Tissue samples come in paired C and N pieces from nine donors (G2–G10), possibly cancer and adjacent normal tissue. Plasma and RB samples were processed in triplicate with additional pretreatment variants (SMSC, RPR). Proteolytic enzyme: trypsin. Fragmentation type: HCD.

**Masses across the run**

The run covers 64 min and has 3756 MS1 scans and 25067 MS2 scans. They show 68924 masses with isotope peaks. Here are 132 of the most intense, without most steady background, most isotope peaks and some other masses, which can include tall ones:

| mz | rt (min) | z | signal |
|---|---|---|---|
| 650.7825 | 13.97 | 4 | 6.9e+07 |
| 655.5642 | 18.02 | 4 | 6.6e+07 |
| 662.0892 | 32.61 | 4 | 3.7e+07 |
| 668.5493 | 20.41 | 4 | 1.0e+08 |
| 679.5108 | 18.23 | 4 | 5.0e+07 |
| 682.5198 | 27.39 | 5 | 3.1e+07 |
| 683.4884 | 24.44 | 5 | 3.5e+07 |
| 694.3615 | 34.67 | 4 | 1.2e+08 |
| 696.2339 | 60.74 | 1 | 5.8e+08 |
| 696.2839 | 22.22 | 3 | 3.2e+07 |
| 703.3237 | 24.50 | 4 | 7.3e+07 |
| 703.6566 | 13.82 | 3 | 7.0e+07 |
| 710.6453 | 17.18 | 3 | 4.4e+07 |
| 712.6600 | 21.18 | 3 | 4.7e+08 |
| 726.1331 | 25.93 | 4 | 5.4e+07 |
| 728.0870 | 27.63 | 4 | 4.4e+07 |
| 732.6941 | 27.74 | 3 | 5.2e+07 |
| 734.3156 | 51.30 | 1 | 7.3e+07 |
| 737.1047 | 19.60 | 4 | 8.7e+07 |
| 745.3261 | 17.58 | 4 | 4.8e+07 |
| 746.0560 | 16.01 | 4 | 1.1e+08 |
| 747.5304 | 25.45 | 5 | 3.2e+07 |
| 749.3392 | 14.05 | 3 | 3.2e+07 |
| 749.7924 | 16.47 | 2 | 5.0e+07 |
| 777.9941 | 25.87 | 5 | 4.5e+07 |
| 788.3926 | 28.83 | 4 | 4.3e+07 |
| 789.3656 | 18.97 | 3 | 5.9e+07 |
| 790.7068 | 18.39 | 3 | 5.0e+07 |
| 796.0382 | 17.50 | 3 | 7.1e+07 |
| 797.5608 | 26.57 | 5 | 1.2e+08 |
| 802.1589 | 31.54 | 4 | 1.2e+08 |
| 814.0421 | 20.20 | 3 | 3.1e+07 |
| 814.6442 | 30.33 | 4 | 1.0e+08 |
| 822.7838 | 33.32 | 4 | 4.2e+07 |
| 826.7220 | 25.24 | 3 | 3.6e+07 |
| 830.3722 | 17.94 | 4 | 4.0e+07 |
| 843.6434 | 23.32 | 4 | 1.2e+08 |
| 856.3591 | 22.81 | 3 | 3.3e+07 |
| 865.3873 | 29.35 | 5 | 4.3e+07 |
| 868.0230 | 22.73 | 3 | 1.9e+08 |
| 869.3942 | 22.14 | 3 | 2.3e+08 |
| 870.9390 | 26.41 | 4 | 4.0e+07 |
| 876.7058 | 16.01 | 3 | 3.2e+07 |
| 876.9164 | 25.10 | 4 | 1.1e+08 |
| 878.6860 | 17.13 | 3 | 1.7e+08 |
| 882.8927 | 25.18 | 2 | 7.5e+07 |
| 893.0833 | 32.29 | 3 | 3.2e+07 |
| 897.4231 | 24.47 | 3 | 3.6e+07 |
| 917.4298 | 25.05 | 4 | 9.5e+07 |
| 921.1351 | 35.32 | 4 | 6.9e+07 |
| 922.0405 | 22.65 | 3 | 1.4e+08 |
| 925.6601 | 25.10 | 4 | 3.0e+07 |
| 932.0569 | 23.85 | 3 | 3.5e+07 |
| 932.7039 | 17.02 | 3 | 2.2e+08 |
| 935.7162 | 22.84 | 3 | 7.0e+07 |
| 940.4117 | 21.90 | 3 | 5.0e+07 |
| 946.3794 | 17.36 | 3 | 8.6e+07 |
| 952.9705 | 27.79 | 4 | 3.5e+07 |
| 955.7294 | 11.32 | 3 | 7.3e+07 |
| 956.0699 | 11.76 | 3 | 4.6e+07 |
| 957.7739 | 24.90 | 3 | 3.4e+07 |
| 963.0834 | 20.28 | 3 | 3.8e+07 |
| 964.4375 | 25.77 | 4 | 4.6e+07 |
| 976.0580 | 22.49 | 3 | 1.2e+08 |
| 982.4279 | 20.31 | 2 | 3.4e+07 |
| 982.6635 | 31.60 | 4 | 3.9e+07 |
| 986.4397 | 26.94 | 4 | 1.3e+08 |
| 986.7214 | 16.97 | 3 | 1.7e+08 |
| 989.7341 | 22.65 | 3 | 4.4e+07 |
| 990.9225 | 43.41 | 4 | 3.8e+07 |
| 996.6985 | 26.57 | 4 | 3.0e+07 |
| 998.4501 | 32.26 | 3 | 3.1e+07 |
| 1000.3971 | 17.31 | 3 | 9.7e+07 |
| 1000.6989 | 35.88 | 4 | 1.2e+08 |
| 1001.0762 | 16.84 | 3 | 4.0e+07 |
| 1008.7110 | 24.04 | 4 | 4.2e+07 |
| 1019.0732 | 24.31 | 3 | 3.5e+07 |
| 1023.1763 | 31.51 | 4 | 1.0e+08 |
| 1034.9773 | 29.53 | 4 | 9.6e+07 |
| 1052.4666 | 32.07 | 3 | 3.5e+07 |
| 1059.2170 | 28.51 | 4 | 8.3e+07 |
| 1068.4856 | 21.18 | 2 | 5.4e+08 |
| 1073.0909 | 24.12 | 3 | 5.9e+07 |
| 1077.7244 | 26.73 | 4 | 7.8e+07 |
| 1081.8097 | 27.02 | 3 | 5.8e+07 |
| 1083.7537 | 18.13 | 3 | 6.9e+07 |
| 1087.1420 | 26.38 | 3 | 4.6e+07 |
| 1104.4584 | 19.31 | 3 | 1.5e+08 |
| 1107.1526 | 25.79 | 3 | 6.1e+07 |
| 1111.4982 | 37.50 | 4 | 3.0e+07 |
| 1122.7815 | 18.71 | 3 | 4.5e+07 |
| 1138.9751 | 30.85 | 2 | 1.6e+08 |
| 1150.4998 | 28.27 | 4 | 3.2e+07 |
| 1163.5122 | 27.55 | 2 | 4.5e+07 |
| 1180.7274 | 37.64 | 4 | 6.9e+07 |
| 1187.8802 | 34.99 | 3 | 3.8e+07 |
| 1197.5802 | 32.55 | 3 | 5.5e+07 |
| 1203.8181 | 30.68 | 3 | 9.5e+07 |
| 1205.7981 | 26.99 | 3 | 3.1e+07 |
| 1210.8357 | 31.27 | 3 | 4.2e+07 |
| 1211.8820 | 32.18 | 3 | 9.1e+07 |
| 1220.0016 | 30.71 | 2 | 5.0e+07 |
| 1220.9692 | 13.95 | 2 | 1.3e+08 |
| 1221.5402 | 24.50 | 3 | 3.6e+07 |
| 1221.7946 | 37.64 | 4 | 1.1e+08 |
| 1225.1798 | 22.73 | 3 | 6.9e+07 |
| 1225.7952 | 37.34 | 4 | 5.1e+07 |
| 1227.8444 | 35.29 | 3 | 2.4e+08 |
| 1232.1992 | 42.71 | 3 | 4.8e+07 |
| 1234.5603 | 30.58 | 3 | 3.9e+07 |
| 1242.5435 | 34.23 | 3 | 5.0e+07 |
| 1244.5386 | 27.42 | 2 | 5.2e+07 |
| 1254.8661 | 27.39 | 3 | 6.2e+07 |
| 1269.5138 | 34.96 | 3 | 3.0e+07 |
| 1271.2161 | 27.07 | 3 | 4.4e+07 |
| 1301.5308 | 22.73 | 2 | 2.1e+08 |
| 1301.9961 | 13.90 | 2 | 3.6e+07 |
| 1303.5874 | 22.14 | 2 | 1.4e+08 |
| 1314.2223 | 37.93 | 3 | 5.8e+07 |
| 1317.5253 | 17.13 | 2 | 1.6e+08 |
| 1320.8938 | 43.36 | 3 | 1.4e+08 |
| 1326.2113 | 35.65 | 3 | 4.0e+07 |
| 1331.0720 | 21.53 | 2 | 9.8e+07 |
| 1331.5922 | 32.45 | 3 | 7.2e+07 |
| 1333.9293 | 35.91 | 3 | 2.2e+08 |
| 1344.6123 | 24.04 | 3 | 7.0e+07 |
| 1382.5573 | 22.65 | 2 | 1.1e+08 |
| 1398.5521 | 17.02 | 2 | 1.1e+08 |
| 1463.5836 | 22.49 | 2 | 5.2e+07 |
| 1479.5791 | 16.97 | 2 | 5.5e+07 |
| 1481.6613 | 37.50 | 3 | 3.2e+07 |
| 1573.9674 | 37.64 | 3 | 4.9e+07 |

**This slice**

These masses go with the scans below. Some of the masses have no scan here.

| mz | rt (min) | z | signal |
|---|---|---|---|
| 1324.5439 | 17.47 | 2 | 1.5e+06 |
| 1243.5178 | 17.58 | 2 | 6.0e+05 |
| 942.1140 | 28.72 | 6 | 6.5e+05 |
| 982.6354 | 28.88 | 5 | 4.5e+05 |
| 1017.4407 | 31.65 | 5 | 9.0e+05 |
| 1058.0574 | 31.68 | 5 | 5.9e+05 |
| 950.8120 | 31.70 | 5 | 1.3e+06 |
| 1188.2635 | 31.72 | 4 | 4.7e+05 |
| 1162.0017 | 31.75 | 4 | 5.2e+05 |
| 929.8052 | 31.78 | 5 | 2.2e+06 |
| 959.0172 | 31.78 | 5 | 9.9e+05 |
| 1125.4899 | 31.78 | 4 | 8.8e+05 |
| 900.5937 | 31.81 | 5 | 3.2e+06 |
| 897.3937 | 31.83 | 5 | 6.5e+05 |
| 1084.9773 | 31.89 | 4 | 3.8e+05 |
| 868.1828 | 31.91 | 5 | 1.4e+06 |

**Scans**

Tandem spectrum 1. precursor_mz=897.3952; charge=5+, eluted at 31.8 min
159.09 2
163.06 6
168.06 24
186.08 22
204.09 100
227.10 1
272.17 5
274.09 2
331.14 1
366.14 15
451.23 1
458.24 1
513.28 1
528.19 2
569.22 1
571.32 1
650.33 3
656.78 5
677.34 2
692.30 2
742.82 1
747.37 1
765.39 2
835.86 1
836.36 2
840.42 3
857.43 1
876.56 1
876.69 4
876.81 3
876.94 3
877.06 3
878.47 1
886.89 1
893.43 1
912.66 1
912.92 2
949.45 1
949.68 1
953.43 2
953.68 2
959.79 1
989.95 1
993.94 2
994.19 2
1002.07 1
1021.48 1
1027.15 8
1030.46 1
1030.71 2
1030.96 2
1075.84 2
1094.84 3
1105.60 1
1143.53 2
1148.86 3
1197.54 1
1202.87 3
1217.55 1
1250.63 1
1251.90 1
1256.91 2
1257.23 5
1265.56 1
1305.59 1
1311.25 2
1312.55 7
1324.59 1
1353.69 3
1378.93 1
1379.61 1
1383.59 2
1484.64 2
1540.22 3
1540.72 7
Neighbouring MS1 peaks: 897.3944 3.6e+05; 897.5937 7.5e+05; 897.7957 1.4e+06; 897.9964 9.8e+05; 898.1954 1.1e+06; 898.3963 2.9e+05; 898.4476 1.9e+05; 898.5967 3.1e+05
Labelled peaks: y_5 (513.28); y_6 +H (650.33); y_12 (1312.55); y_12(2+) (656.78); y_13 +A (1383.59); y_13(2+) (692.30); y_14 +T (1484.64); y_14(2+) (742.82); y_15(2+) +W (835.86); b_4 (451.23); b_8 (765.39); b_9 +I (878.47); b_11 +NL (1105.60); b_8-H2O (747.37); HexNAc-2H2O oxonium (168.06); HexNAc-H2O oxonium (186.08); HexNAc oxonium (204.09); HexHexNAc oxonium (366.14); Hex2HexNAc oxonium (528.19); Y1(3+) (1027.15); Y1+Fuc(3+) (1075.84); Y2(3+) (1094.84); Y2+Fuc(3+) (1143.53); Y3(3+) (1148.86); Y4(3+) (1202.87); Y5(3+) (1256.91); Y1(2+) (1540.22); imm(W) (159.09); y_15(2+)+i (836.36); Y5(3+)+i (1257.23); Y1(2+)+i (1540.72)
Candidate sequences:
#1 AEIHGGSLIN[Glycan:HexNAc4Hex4Fuc1]LTWTAPGDDYDHGTAHK - 0.90

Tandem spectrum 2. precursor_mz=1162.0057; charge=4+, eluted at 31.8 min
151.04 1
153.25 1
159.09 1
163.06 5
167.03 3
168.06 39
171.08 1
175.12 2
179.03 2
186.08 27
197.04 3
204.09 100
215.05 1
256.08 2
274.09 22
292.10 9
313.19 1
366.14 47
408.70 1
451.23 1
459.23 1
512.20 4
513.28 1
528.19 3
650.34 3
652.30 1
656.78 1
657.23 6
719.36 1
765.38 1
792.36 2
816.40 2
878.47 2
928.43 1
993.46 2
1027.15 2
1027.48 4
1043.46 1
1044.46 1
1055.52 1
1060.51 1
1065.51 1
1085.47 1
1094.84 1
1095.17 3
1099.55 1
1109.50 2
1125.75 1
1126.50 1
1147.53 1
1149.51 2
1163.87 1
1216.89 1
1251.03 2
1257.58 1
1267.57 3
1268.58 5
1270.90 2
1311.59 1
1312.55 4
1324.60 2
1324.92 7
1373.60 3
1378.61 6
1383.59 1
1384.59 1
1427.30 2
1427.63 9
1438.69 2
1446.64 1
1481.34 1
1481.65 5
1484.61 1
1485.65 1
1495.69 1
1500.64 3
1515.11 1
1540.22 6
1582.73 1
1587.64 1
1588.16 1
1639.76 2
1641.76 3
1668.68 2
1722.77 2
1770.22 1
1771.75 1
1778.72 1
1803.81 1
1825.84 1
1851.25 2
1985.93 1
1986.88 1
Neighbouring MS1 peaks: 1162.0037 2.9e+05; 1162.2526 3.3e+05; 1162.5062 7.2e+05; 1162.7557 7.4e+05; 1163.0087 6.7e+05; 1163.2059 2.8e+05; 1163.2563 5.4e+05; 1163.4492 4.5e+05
Labelled peaks: y_5 (513.28); y_6 +H (650.34); y_8 +YD (928.43); y_9 +D (1043.46); y_12 +PGD (1312.55); y_12(2+) (656.78); y_13 +A (1383.59); y_14 +T (1484.61); y_16 +TW (1771.75); b_4 (451.23); b_7 +GGS (652.30); b_8 +L (765.38); b_9 +I (878.47); y_21-H2O(2+) (1147.53); HexNAc-2H2O oxonium (168.06); HexNAc-H2O oxonium (186.08); HexNAc oxonium (204.09); HexHexNAc oxonium (366.14); HexHexNAcFuc oxonium (512.20); Hex2HexNAc oxonium (528.19); Y1(3+) (1027.15); Y2(3+) (1094.84); Y0(2+) (1438.69); Y1(2+) (1540.22); Y2(2+) (1641.76); Y3(2+) (1722.77); Y4(2+) (1803.81); imm(W) (159.09); Y1(3+)+i (1027.48); y_9+i (1044.46); Y2(3+)+i (1095.17); y_13+i (1384.59)
Candidate sequences:
#1 AEIHGGSLINLTWTAPGDDYDHGTAHK, glycosylated (about 1769 Da of glycan, composition uncertain) - 0.90

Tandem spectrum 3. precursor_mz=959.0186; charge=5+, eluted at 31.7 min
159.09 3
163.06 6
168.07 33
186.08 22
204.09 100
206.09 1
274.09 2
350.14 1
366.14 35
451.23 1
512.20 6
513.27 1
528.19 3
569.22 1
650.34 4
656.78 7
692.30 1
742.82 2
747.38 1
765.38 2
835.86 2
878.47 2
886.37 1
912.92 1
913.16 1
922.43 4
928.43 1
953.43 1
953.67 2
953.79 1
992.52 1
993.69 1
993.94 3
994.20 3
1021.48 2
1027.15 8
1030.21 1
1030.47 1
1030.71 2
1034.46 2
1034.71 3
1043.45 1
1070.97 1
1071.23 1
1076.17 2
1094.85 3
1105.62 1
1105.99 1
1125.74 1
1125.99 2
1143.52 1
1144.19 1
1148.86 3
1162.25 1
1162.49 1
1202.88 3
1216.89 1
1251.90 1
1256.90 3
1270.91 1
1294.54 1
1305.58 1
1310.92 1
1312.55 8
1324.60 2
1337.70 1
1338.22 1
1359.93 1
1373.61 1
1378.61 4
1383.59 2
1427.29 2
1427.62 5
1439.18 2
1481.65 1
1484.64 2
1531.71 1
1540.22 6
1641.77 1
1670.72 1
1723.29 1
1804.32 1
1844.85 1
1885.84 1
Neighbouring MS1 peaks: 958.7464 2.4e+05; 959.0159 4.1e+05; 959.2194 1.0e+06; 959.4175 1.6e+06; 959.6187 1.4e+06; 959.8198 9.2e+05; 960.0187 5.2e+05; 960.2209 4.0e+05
Labelled peaks: y_5 (513.27); y_6 +H (650.34); y_8 +YD (928.43); y_9 +D (1043.45); y_12 +PGD (1312.55); y_12(2+) (656.78); y_13 +A (1383.59); y_13(2+) (692.30); y_14 +T (1484.64); y_14(2+) (742.82); y_15 +W (1670.72); y_15(2+) (835.86); y_16(2+) +T (886.37); b_4 (451.23); b_8 (765.38); b_9 +I (878.47); b_10 +N (992.52); y_12-H2O (1294.54); b_8-H2O (747.38); HexNAc-2H2O oxonium (168.07); HexNAc-H2O oxonium (186.08); HexNAc oxonium (204.09); HexHexNAc oxonium (366.14); HexHexNAcFuc oxonium (512.20); Hex2HexNAc oxonium (528.19); Y1(3+) (1027.15); Y2(3+) (1094.85); Y2+Fuc(3+) (1143.52); Y3(3+) (1148.86); Y4(3+) (1202.88); Y5(3+) (1256.90); Y1(2+) (1540.22); Y2(2+) (1641.77); imm(W) (159.09)
Candidate sequences:
#1 AEIHGGSLINLTWTAPGDDYDHGTAHK plus an N-glycan near 1915 Da; its composition is open - 0.90

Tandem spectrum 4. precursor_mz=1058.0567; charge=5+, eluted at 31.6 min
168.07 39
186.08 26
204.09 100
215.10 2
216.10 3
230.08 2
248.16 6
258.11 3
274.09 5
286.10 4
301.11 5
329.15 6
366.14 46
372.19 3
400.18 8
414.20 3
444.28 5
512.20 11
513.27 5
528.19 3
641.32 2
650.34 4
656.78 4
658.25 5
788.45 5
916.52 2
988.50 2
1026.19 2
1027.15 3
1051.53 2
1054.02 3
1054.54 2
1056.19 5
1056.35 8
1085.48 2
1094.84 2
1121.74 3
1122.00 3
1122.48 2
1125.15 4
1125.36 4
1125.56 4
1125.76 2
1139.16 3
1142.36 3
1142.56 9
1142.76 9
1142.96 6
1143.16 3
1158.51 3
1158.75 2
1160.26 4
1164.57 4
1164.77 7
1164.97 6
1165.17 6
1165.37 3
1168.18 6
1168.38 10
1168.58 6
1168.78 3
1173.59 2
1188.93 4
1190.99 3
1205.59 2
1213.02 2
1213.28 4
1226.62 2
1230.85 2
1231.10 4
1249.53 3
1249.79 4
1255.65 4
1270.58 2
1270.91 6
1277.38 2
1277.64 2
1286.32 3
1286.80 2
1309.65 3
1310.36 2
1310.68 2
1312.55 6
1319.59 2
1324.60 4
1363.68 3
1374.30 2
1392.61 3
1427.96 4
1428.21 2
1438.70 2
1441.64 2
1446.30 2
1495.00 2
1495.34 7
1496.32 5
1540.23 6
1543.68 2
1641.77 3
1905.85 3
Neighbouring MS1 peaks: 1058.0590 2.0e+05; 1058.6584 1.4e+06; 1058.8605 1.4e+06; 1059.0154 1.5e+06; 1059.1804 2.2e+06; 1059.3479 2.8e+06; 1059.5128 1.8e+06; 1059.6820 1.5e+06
Labelled peaks: no assignments
Candidate sequences: no peptide assigned

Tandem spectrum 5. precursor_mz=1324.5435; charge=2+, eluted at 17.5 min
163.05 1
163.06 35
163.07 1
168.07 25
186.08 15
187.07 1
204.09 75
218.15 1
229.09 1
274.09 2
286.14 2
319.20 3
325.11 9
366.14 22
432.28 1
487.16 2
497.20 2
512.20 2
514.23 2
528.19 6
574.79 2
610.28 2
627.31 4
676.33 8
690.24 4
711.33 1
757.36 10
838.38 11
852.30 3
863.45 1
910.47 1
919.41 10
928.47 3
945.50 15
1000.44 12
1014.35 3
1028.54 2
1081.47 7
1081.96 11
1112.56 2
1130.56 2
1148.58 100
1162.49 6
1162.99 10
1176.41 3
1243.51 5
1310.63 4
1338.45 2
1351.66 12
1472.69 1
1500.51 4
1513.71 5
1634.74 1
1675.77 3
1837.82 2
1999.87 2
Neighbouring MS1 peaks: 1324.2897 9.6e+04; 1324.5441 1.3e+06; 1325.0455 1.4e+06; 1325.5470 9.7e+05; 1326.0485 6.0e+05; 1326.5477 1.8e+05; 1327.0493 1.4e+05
Labelled peaks: y_2 +AK (218.15); y_3 +T (319.20); y_4 +I (432.28); b_2 +DA (187.07); b_3 +V (286.14); b_5 +NN (514.23); b_6 +I (627.31); b_5-NH3 (497.20); b_6-NH3 (610.28); b_7-NH3 (711.33); HexNAc-2H2O oxonium (168.07); HexNAc-H2O oxonium (186.08); HexNAc oxonium (204.09); HexHexNAc oxonium (366.14); Hex2HexNAc oxonium (528.19); Y1(2+) (574.79); Y2(2+) (676.33); Y3(2+) (757.36); Y4(2+) (838.38); Y5(2+) (919.41); Y0 (945.50); Y1 (1148.58); Y2 (1351.66); Y3 (1513.71); Y4 (1675.77); Y5 (1837.82); int NN (229.09)
Candidate sequences:
#1 DAVNNITAK carrying about 1703 Da of N-glycan of unsettled composition - 0.90

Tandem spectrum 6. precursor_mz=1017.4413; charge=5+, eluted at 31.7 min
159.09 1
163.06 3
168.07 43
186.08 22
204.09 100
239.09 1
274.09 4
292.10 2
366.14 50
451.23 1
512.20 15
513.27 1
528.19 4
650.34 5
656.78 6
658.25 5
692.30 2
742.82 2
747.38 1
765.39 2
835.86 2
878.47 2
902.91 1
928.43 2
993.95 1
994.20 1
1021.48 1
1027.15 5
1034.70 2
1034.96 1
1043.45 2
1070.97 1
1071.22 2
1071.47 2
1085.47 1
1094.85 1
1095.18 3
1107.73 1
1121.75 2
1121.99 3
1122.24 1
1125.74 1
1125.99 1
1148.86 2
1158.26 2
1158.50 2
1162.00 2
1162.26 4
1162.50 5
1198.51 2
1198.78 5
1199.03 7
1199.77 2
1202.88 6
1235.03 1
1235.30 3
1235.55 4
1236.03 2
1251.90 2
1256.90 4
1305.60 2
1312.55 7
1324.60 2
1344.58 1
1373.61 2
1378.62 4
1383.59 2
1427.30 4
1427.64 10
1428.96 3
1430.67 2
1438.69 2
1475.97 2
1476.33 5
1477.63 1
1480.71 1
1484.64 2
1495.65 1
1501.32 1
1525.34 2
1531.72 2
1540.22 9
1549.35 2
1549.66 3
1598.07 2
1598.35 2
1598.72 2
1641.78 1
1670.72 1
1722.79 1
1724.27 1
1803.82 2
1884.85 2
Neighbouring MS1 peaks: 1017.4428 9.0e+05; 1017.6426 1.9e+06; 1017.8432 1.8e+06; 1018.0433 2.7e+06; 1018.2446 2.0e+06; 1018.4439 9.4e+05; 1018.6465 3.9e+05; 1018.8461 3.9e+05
Labelled peaks: y_5 (513.27); y_6 +H (650.34); y_8 +YD (928.43); y_9 +D (1043.45); y_12 +PGD (1312.55); y_12(2+) (656.78); y_13 +A (1383.59); y_13(2+) (692.30); y_14 +T (1484.64); y_14(2+) (742.82); y_15 +W (1670.72); y_15(2+) (835.86); y_17 +LT (1884.85); b_4 (451.23); b_8 (765.39); b_9 +I (878.47); HexNAc-2H2O oxonium (168.07); HexNAc-H2O oxonium (186.08); HexNAc oxonium (204.09); NeuAc-H2O oxonium (274.09); NeuAc oxonium (292.10); HexHexNAc oxonium (366.14); HexHexNAcFuc oxonium (512.20); Hex2HexNAc oxonium (528.19); Y1(3+) (1027.15); Y2(3+) (1094.85); Y3(3+) (1148.86); Y4(3+) (1202.88); Y5(3+) (1256.90); Y0(2+) (1438.69); Y1(2+) (1540.22); Y3(2+) (1722.79); Y4(2+) (1803.82); imm(W) (159.09); Y2(3+)+i (1095.18)
Candidate sequences:
#1 AEIHGGSLINLTWTAPGDDYDHGTAHK plus an N-glycan near 2206 Da; its composition is open, taking the precursor as the M+1 isotope peak - 0.90

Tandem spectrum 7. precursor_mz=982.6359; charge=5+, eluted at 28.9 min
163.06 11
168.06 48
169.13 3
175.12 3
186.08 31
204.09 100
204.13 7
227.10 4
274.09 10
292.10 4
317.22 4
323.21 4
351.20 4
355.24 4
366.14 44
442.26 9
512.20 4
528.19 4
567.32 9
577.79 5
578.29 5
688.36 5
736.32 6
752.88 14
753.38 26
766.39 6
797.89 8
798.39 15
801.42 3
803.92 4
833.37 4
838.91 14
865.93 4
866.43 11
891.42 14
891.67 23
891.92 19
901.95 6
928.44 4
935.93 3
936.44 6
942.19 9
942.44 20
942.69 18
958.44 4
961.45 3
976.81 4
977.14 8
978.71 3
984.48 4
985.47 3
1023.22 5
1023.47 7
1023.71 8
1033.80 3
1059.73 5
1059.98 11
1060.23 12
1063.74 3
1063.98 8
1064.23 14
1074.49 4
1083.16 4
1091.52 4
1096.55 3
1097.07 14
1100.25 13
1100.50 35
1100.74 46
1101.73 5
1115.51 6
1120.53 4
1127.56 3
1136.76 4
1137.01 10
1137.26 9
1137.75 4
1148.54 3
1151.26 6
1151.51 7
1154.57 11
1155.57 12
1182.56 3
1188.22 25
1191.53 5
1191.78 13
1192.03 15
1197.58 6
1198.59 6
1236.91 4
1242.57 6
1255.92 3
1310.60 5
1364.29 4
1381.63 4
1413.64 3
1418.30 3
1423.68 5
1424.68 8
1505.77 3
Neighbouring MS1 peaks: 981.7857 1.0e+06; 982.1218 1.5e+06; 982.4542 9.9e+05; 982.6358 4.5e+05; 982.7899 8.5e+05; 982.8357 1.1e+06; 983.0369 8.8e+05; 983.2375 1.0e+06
Labelled peaks: y_2 +GK (204.13); y_3 +L (317.22); y_7 (801.42); b_3 +VVR (355.24); b_5 +PD (567.32); b_15(2+) (838.91); HexNAc-2H2O oxonium (168.06); HexNAc-H2O oxonium (186.08); HexNAc oxonium (204.09); HexHexNAc oxonium (366.14); HexHexNAcFuc oxonium (512.20); Hex2HexNAc oxonium (528.19); Y1(4+) (891.42); Y2(4+) (942.19); Y2+Fuc(4+) (978.71); Y4(4+) (1023.22); Y0(3+) (1120.53); Y1(3+) (1188.22); Y1+Fuc(3+) (1236.91); Y2(3+) (1255.92); Y1(4+)+i (891.67); Y1(4+)+2i (891.92); Y2(4+)+i (942.44); Y2(4+)+2i (942.69); Y4(4+)+i (1023.47); Y4(4+)+2i (1023.71)
Candidate sequences:
#1 VVRPDSELGERPPEDNQSFQYDHEAFLGK plus an N-glycan near 1550 Da; its composition is open - 0.90

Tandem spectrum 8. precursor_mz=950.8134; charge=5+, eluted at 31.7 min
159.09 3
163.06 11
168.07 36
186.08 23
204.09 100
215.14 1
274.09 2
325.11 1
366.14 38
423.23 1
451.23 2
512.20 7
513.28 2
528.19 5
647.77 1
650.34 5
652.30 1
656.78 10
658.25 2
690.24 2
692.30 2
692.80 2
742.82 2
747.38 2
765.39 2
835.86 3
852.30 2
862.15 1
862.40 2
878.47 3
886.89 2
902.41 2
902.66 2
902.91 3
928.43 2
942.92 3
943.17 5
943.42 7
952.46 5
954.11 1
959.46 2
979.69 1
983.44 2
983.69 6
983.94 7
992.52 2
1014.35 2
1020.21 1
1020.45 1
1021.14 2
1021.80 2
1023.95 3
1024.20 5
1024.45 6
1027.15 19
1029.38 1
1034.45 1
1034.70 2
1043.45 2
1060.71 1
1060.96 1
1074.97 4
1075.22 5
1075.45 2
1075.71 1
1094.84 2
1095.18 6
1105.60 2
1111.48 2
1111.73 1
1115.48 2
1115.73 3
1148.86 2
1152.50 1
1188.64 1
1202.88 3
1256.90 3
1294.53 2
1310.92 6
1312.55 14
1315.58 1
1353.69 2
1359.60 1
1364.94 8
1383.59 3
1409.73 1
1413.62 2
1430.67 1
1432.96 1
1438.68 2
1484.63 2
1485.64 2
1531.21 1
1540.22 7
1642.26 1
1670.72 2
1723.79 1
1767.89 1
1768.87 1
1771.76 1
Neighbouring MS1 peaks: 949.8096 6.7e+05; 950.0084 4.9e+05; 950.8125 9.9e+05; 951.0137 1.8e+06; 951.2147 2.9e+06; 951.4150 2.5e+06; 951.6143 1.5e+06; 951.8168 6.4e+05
Labelled peaks: y_5 (513.28); y_6 +H (650.34); y_8 +YD (928.43); y_9 +D (1043.45); y_12 +PGD (1312.55); y_12(2+) (656.78); y_13 +A (1383.59); y_13(2+) (692.30); y_14 +T (1484.63); y_14(2+) (742.82); y_15 +W (1670.72); y_15(2+) (835.86); y_16 +T (1771.76); y_17(2+) +L (942.92); b_4 (451.23); b_7 +GGS (652.30); b_8 +L (765.39); b_9 +I (878.47); b_10 +N (992.52); b_11 +L (1105.60); b_14(2+) +TWT (747.38); y_12-H2O (1294.53); y_12-H2O(2+) (647.77); b_12-H2O (1188.64); a_4 (423.23); HexNAc-2H2O oxonium (168.07); HexNAc-H2O oxonium (186.08); HexNAc oxonium (204.09); HexHexNAc oxonium (366.14); HexHexNAcFuc oxonium (512.20); Hex2HexNAc oxonium (528.19); Y4(4+) (902.41); Y0(3+) (959.46); Y1(3+) (1027.15); Y2(3+) (1094.84); Y3(3+) (1148.86); Y4(3+) (1202.88); Y5(3+) (1256.90); Y0(2+) (1438.68); Y1(2+) (1540.22); int LT (215.14); imm(W) (159.09); y_13(2+)+i (692.80); Y4(4+)+i (902.66); Y4(4+)+2i (902.91); Y2(3+)+i (1095.18); y_14+i (1485.64)
Candidate sequences:
#1 AEIHGGSLINLTWTAPGDDYDHGTAHK carrying about 1874 Da of N-glycan of unsettled composition - 0.90

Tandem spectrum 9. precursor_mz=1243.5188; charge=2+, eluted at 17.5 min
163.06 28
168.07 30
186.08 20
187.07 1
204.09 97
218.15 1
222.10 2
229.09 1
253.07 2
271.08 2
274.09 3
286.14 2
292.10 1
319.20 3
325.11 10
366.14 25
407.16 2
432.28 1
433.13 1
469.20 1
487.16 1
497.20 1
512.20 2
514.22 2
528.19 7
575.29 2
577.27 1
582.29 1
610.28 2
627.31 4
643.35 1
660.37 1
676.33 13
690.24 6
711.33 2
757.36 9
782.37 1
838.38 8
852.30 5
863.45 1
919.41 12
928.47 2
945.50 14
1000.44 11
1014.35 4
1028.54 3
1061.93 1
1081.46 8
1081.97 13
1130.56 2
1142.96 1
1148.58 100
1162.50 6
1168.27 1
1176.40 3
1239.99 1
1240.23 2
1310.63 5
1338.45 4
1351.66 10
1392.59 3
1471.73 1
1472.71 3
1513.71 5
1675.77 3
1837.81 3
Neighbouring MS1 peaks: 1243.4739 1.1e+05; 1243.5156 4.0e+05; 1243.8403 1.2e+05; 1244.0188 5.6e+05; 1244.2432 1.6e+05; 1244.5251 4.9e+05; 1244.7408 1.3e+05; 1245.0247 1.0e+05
Labelled peaks: y_2 +AK (218.15); y_3 +T (319.20); y_4 +I (432.28); y_6 +NN (660.37); b_2 +DA (187.07); b_3 +V (286.14); b_5 +NN (514.22); b_6 +I (627.31); y_6-NH3 (643.35); b_5-NH3 (497.20); b_6-NH3 (610.28); b_7-NH3 (711.33); b_8-NH3 (782.37); HexNAc-2H2O oxonium (168.07); HexNAc-H2O oxonium (186.08); HexNAc oxonium (204.09); HexHexNAc oxonium (366.14); Hex2HexNAc oxonium (528.19); Y2(2+) (676.33); Y3(2+) (757.36); Y4(2+) (838.38); Y5(2+) (919.41); Y0 (945.50); Y1 (1148.58); Y2 (1351.66); Y3 (1513.71); Y4 (1675.77); Y5 (1837.81); int NN (229.09)
Candidate sequences:
#1 DAVNNITAK carrying about 1541 Da of N-glycan of unsettled composition - 0.90

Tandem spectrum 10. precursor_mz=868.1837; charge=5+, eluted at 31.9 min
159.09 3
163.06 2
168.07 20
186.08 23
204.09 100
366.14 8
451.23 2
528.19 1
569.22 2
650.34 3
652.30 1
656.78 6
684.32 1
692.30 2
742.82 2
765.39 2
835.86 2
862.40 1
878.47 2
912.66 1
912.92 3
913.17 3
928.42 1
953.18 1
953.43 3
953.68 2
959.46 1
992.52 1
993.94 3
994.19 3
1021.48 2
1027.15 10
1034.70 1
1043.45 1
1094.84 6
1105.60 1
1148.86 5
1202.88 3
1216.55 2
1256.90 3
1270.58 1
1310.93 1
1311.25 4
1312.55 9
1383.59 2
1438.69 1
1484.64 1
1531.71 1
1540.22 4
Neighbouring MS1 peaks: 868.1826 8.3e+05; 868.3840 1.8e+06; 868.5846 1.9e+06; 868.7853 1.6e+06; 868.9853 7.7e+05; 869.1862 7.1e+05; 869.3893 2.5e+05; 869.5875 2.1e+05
Labelled peaks: y_6 (650.34); y_8 +YD (928.42); y_9 +D (1043.45); y_12 +PGD (1312.55); y_12(2+) (656.78); y_13 +A (1383.59); y_13(2+) (692.30); y_14 +T (1484.64); y_14(2+) (742.82); y_15(2+) +W (835.86); b_4 (451.23); b_7 +GGS (652.30); b_8 +L (765.39); b_9 +I (878.47); b_10 +N (992.52); b_11 +L (1105.60); HexNAc-2H2O oxonium (168.07); HexNAc-H2O oxonium (186.08); HexNAc oxonium (204.09); HexHexNAc oxonium (366.14); Hex2HexNAc oxonium (528.19); Y0(3+) (959.46); Y1(3+) (1027.15); Y2(3+) (1094.84); Y3(3+) (1148.86); Y4(3+) (1202.88); Y5(3+) (1256.90); Y0(2+) (1438.69); Y1(2+) (1540.22); imm(W) (159.09)
Candidate sequences:
#1 AEIHGGSLIN[Glycan:HexNAc4Hex4]LTWTAPGDDYDHGTAHK - 0.90

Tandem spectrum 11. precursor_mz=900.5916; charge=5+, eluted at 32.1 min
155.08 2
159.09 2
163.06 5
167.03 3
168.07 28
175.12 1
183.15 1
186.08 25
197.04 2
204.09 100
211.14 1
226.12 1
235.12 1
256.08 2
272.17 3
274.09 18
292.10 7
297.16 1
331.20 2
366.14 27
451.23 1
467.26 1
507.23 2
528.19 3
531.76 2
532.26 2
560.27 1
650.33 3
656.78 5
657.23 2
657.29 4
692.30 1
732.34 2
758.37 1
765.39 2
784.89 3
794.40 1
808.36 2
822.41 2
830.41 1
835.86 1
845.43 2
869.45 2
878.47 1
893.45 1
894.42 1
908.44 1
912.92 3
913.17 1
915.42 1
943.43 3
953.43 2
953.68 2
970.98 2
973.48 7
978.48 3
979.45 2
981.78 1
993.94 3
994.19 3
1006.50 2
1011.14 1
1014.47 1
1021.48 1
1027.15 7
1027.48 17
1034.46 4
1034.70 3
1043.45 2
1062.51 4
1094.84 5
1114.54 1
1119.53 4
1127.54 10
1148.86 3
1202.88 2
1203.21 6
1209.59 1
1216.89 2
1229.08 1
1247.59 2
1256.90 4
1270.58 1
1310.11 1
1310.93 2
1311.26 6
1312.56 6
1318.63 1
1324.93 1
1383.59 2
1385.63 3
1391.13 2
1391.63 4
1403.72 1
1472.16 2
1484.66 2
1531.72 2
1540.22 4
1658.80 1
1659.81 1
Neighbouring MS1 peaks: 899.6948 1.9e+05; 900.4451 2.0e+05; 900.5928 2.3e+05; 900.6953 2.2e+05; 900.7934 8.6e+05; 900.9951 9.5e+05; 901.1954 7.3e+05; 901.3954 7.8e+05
Labelled peaks: y_6 (650.33); y_9 +DYD (1043.45); y_12 +PGD (1312.56); y_12(2+) (656.78); y_13 +A (1383.59); y_13(2+) (692.30); y_15(2+) +WT (835.86); b_4 (451.23); b_4(2+) (226.12); b_8 (765.39); b_9 +I (878.47); HexNAc-2H2O oxonium (168.07); HexNAc-H2O oxonium (186.08); HexNAc oxonium (204.09); HexHexNAc oxonium (366.14); Hex2HexNAc oxonium (528.19); Y1(3+) (1027.15); Y2(3+) (1094.84); Y3(3+) (1148.86); Y4(3+) (1202.88); Y5(3+) (1256.90); Y1(2+) (1540.22); int PG (155.08); imm(W) (159.09); Y1(3+)+i (1027.48); Y4(3+)+i (1203.21)
Candidate sequences:
#1 AEIHGGSLINLTWTAPGDDYDHGTAHK, glycosylated (about 1623 Da of glycan, composition uncertain) - 0.90

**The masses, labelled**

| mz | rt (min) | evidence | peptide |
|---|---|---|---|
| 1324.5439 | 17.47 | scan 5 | DAVNNITAK, glycosylated (about 1703 Da of glycan, composition uncertain) |
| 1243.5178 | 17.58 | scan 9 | DAVNNITAK, glycosylated (about 1541 Da of glycan, composition uncertain) |
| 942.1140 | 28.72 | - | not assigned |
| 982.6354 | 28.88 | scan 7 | VVRPDSELGERPPEDNQSFQYDHEAFLGK, glycosylated (about 1550 Da of glycan, composition uncertain) |
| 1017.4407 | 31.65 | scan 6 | AEIHGGSLINLTWTAPGDDYDHGTAHK, glycosylated (about 2206 Da of glycan, composition uncertain), taking the precursor as the M+1 isotope peak |
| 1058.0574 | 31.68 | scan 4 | not assigned |
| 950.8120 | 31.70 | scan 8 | AEIHGGSLINLTWTAPGDDYDHGTAHK plus an N-glycan near 1874 Da; its composition is open |
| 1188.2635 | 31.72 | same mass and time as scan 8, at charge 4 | AEIHGGSLINLTWTAPGDDYDHGTAHK plus an N-glycan near 1874 Da; its composition is open |
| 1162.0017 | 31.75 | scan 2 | AEIHGGSLINLTWTAPGDDYDHGTAHK with an N-glycan of about 1769 Da, composition not settled |
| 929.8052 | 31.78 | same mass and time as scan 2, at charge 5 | AEIHGGSLINLTWTAPGDDYDHGTAHK with an N-glycan of about 1769 Da, composition not settled |
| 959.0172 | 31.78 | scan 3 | AEIHGGSLINLTWTAPGDDYDHGTAHK with an N-glycan of about 1915 Da, composition not settled |
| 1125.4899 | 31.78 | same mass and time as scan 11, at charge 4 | AEIHGGSLINLTWTAPGDDYDHGTAHK carrying about 1623 Da of N-glycan of unsettled composition |
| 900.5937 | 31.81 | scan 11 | AEIHGGSLINLTWTAPGDDYDHGTAHK carrying about 1623 Da of N-glycan of unsettled composition |
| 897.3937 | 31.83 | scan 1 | AEIHGGSLIN[Glycan:HexNAc4Hex4Fuc1]LTWTAPGDDYDHGTAHK |
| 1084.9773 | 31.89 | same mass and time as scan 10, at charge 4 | AEIHGGSLIN[Glycan:HexNAc4Hex4]LTWTAPGDDYDHGTAHK |
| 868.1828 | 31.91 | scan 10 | AEIHGGSLIN[Glycan:HexNAc4Hex4]LTWTAPGDDYDHGTAHK |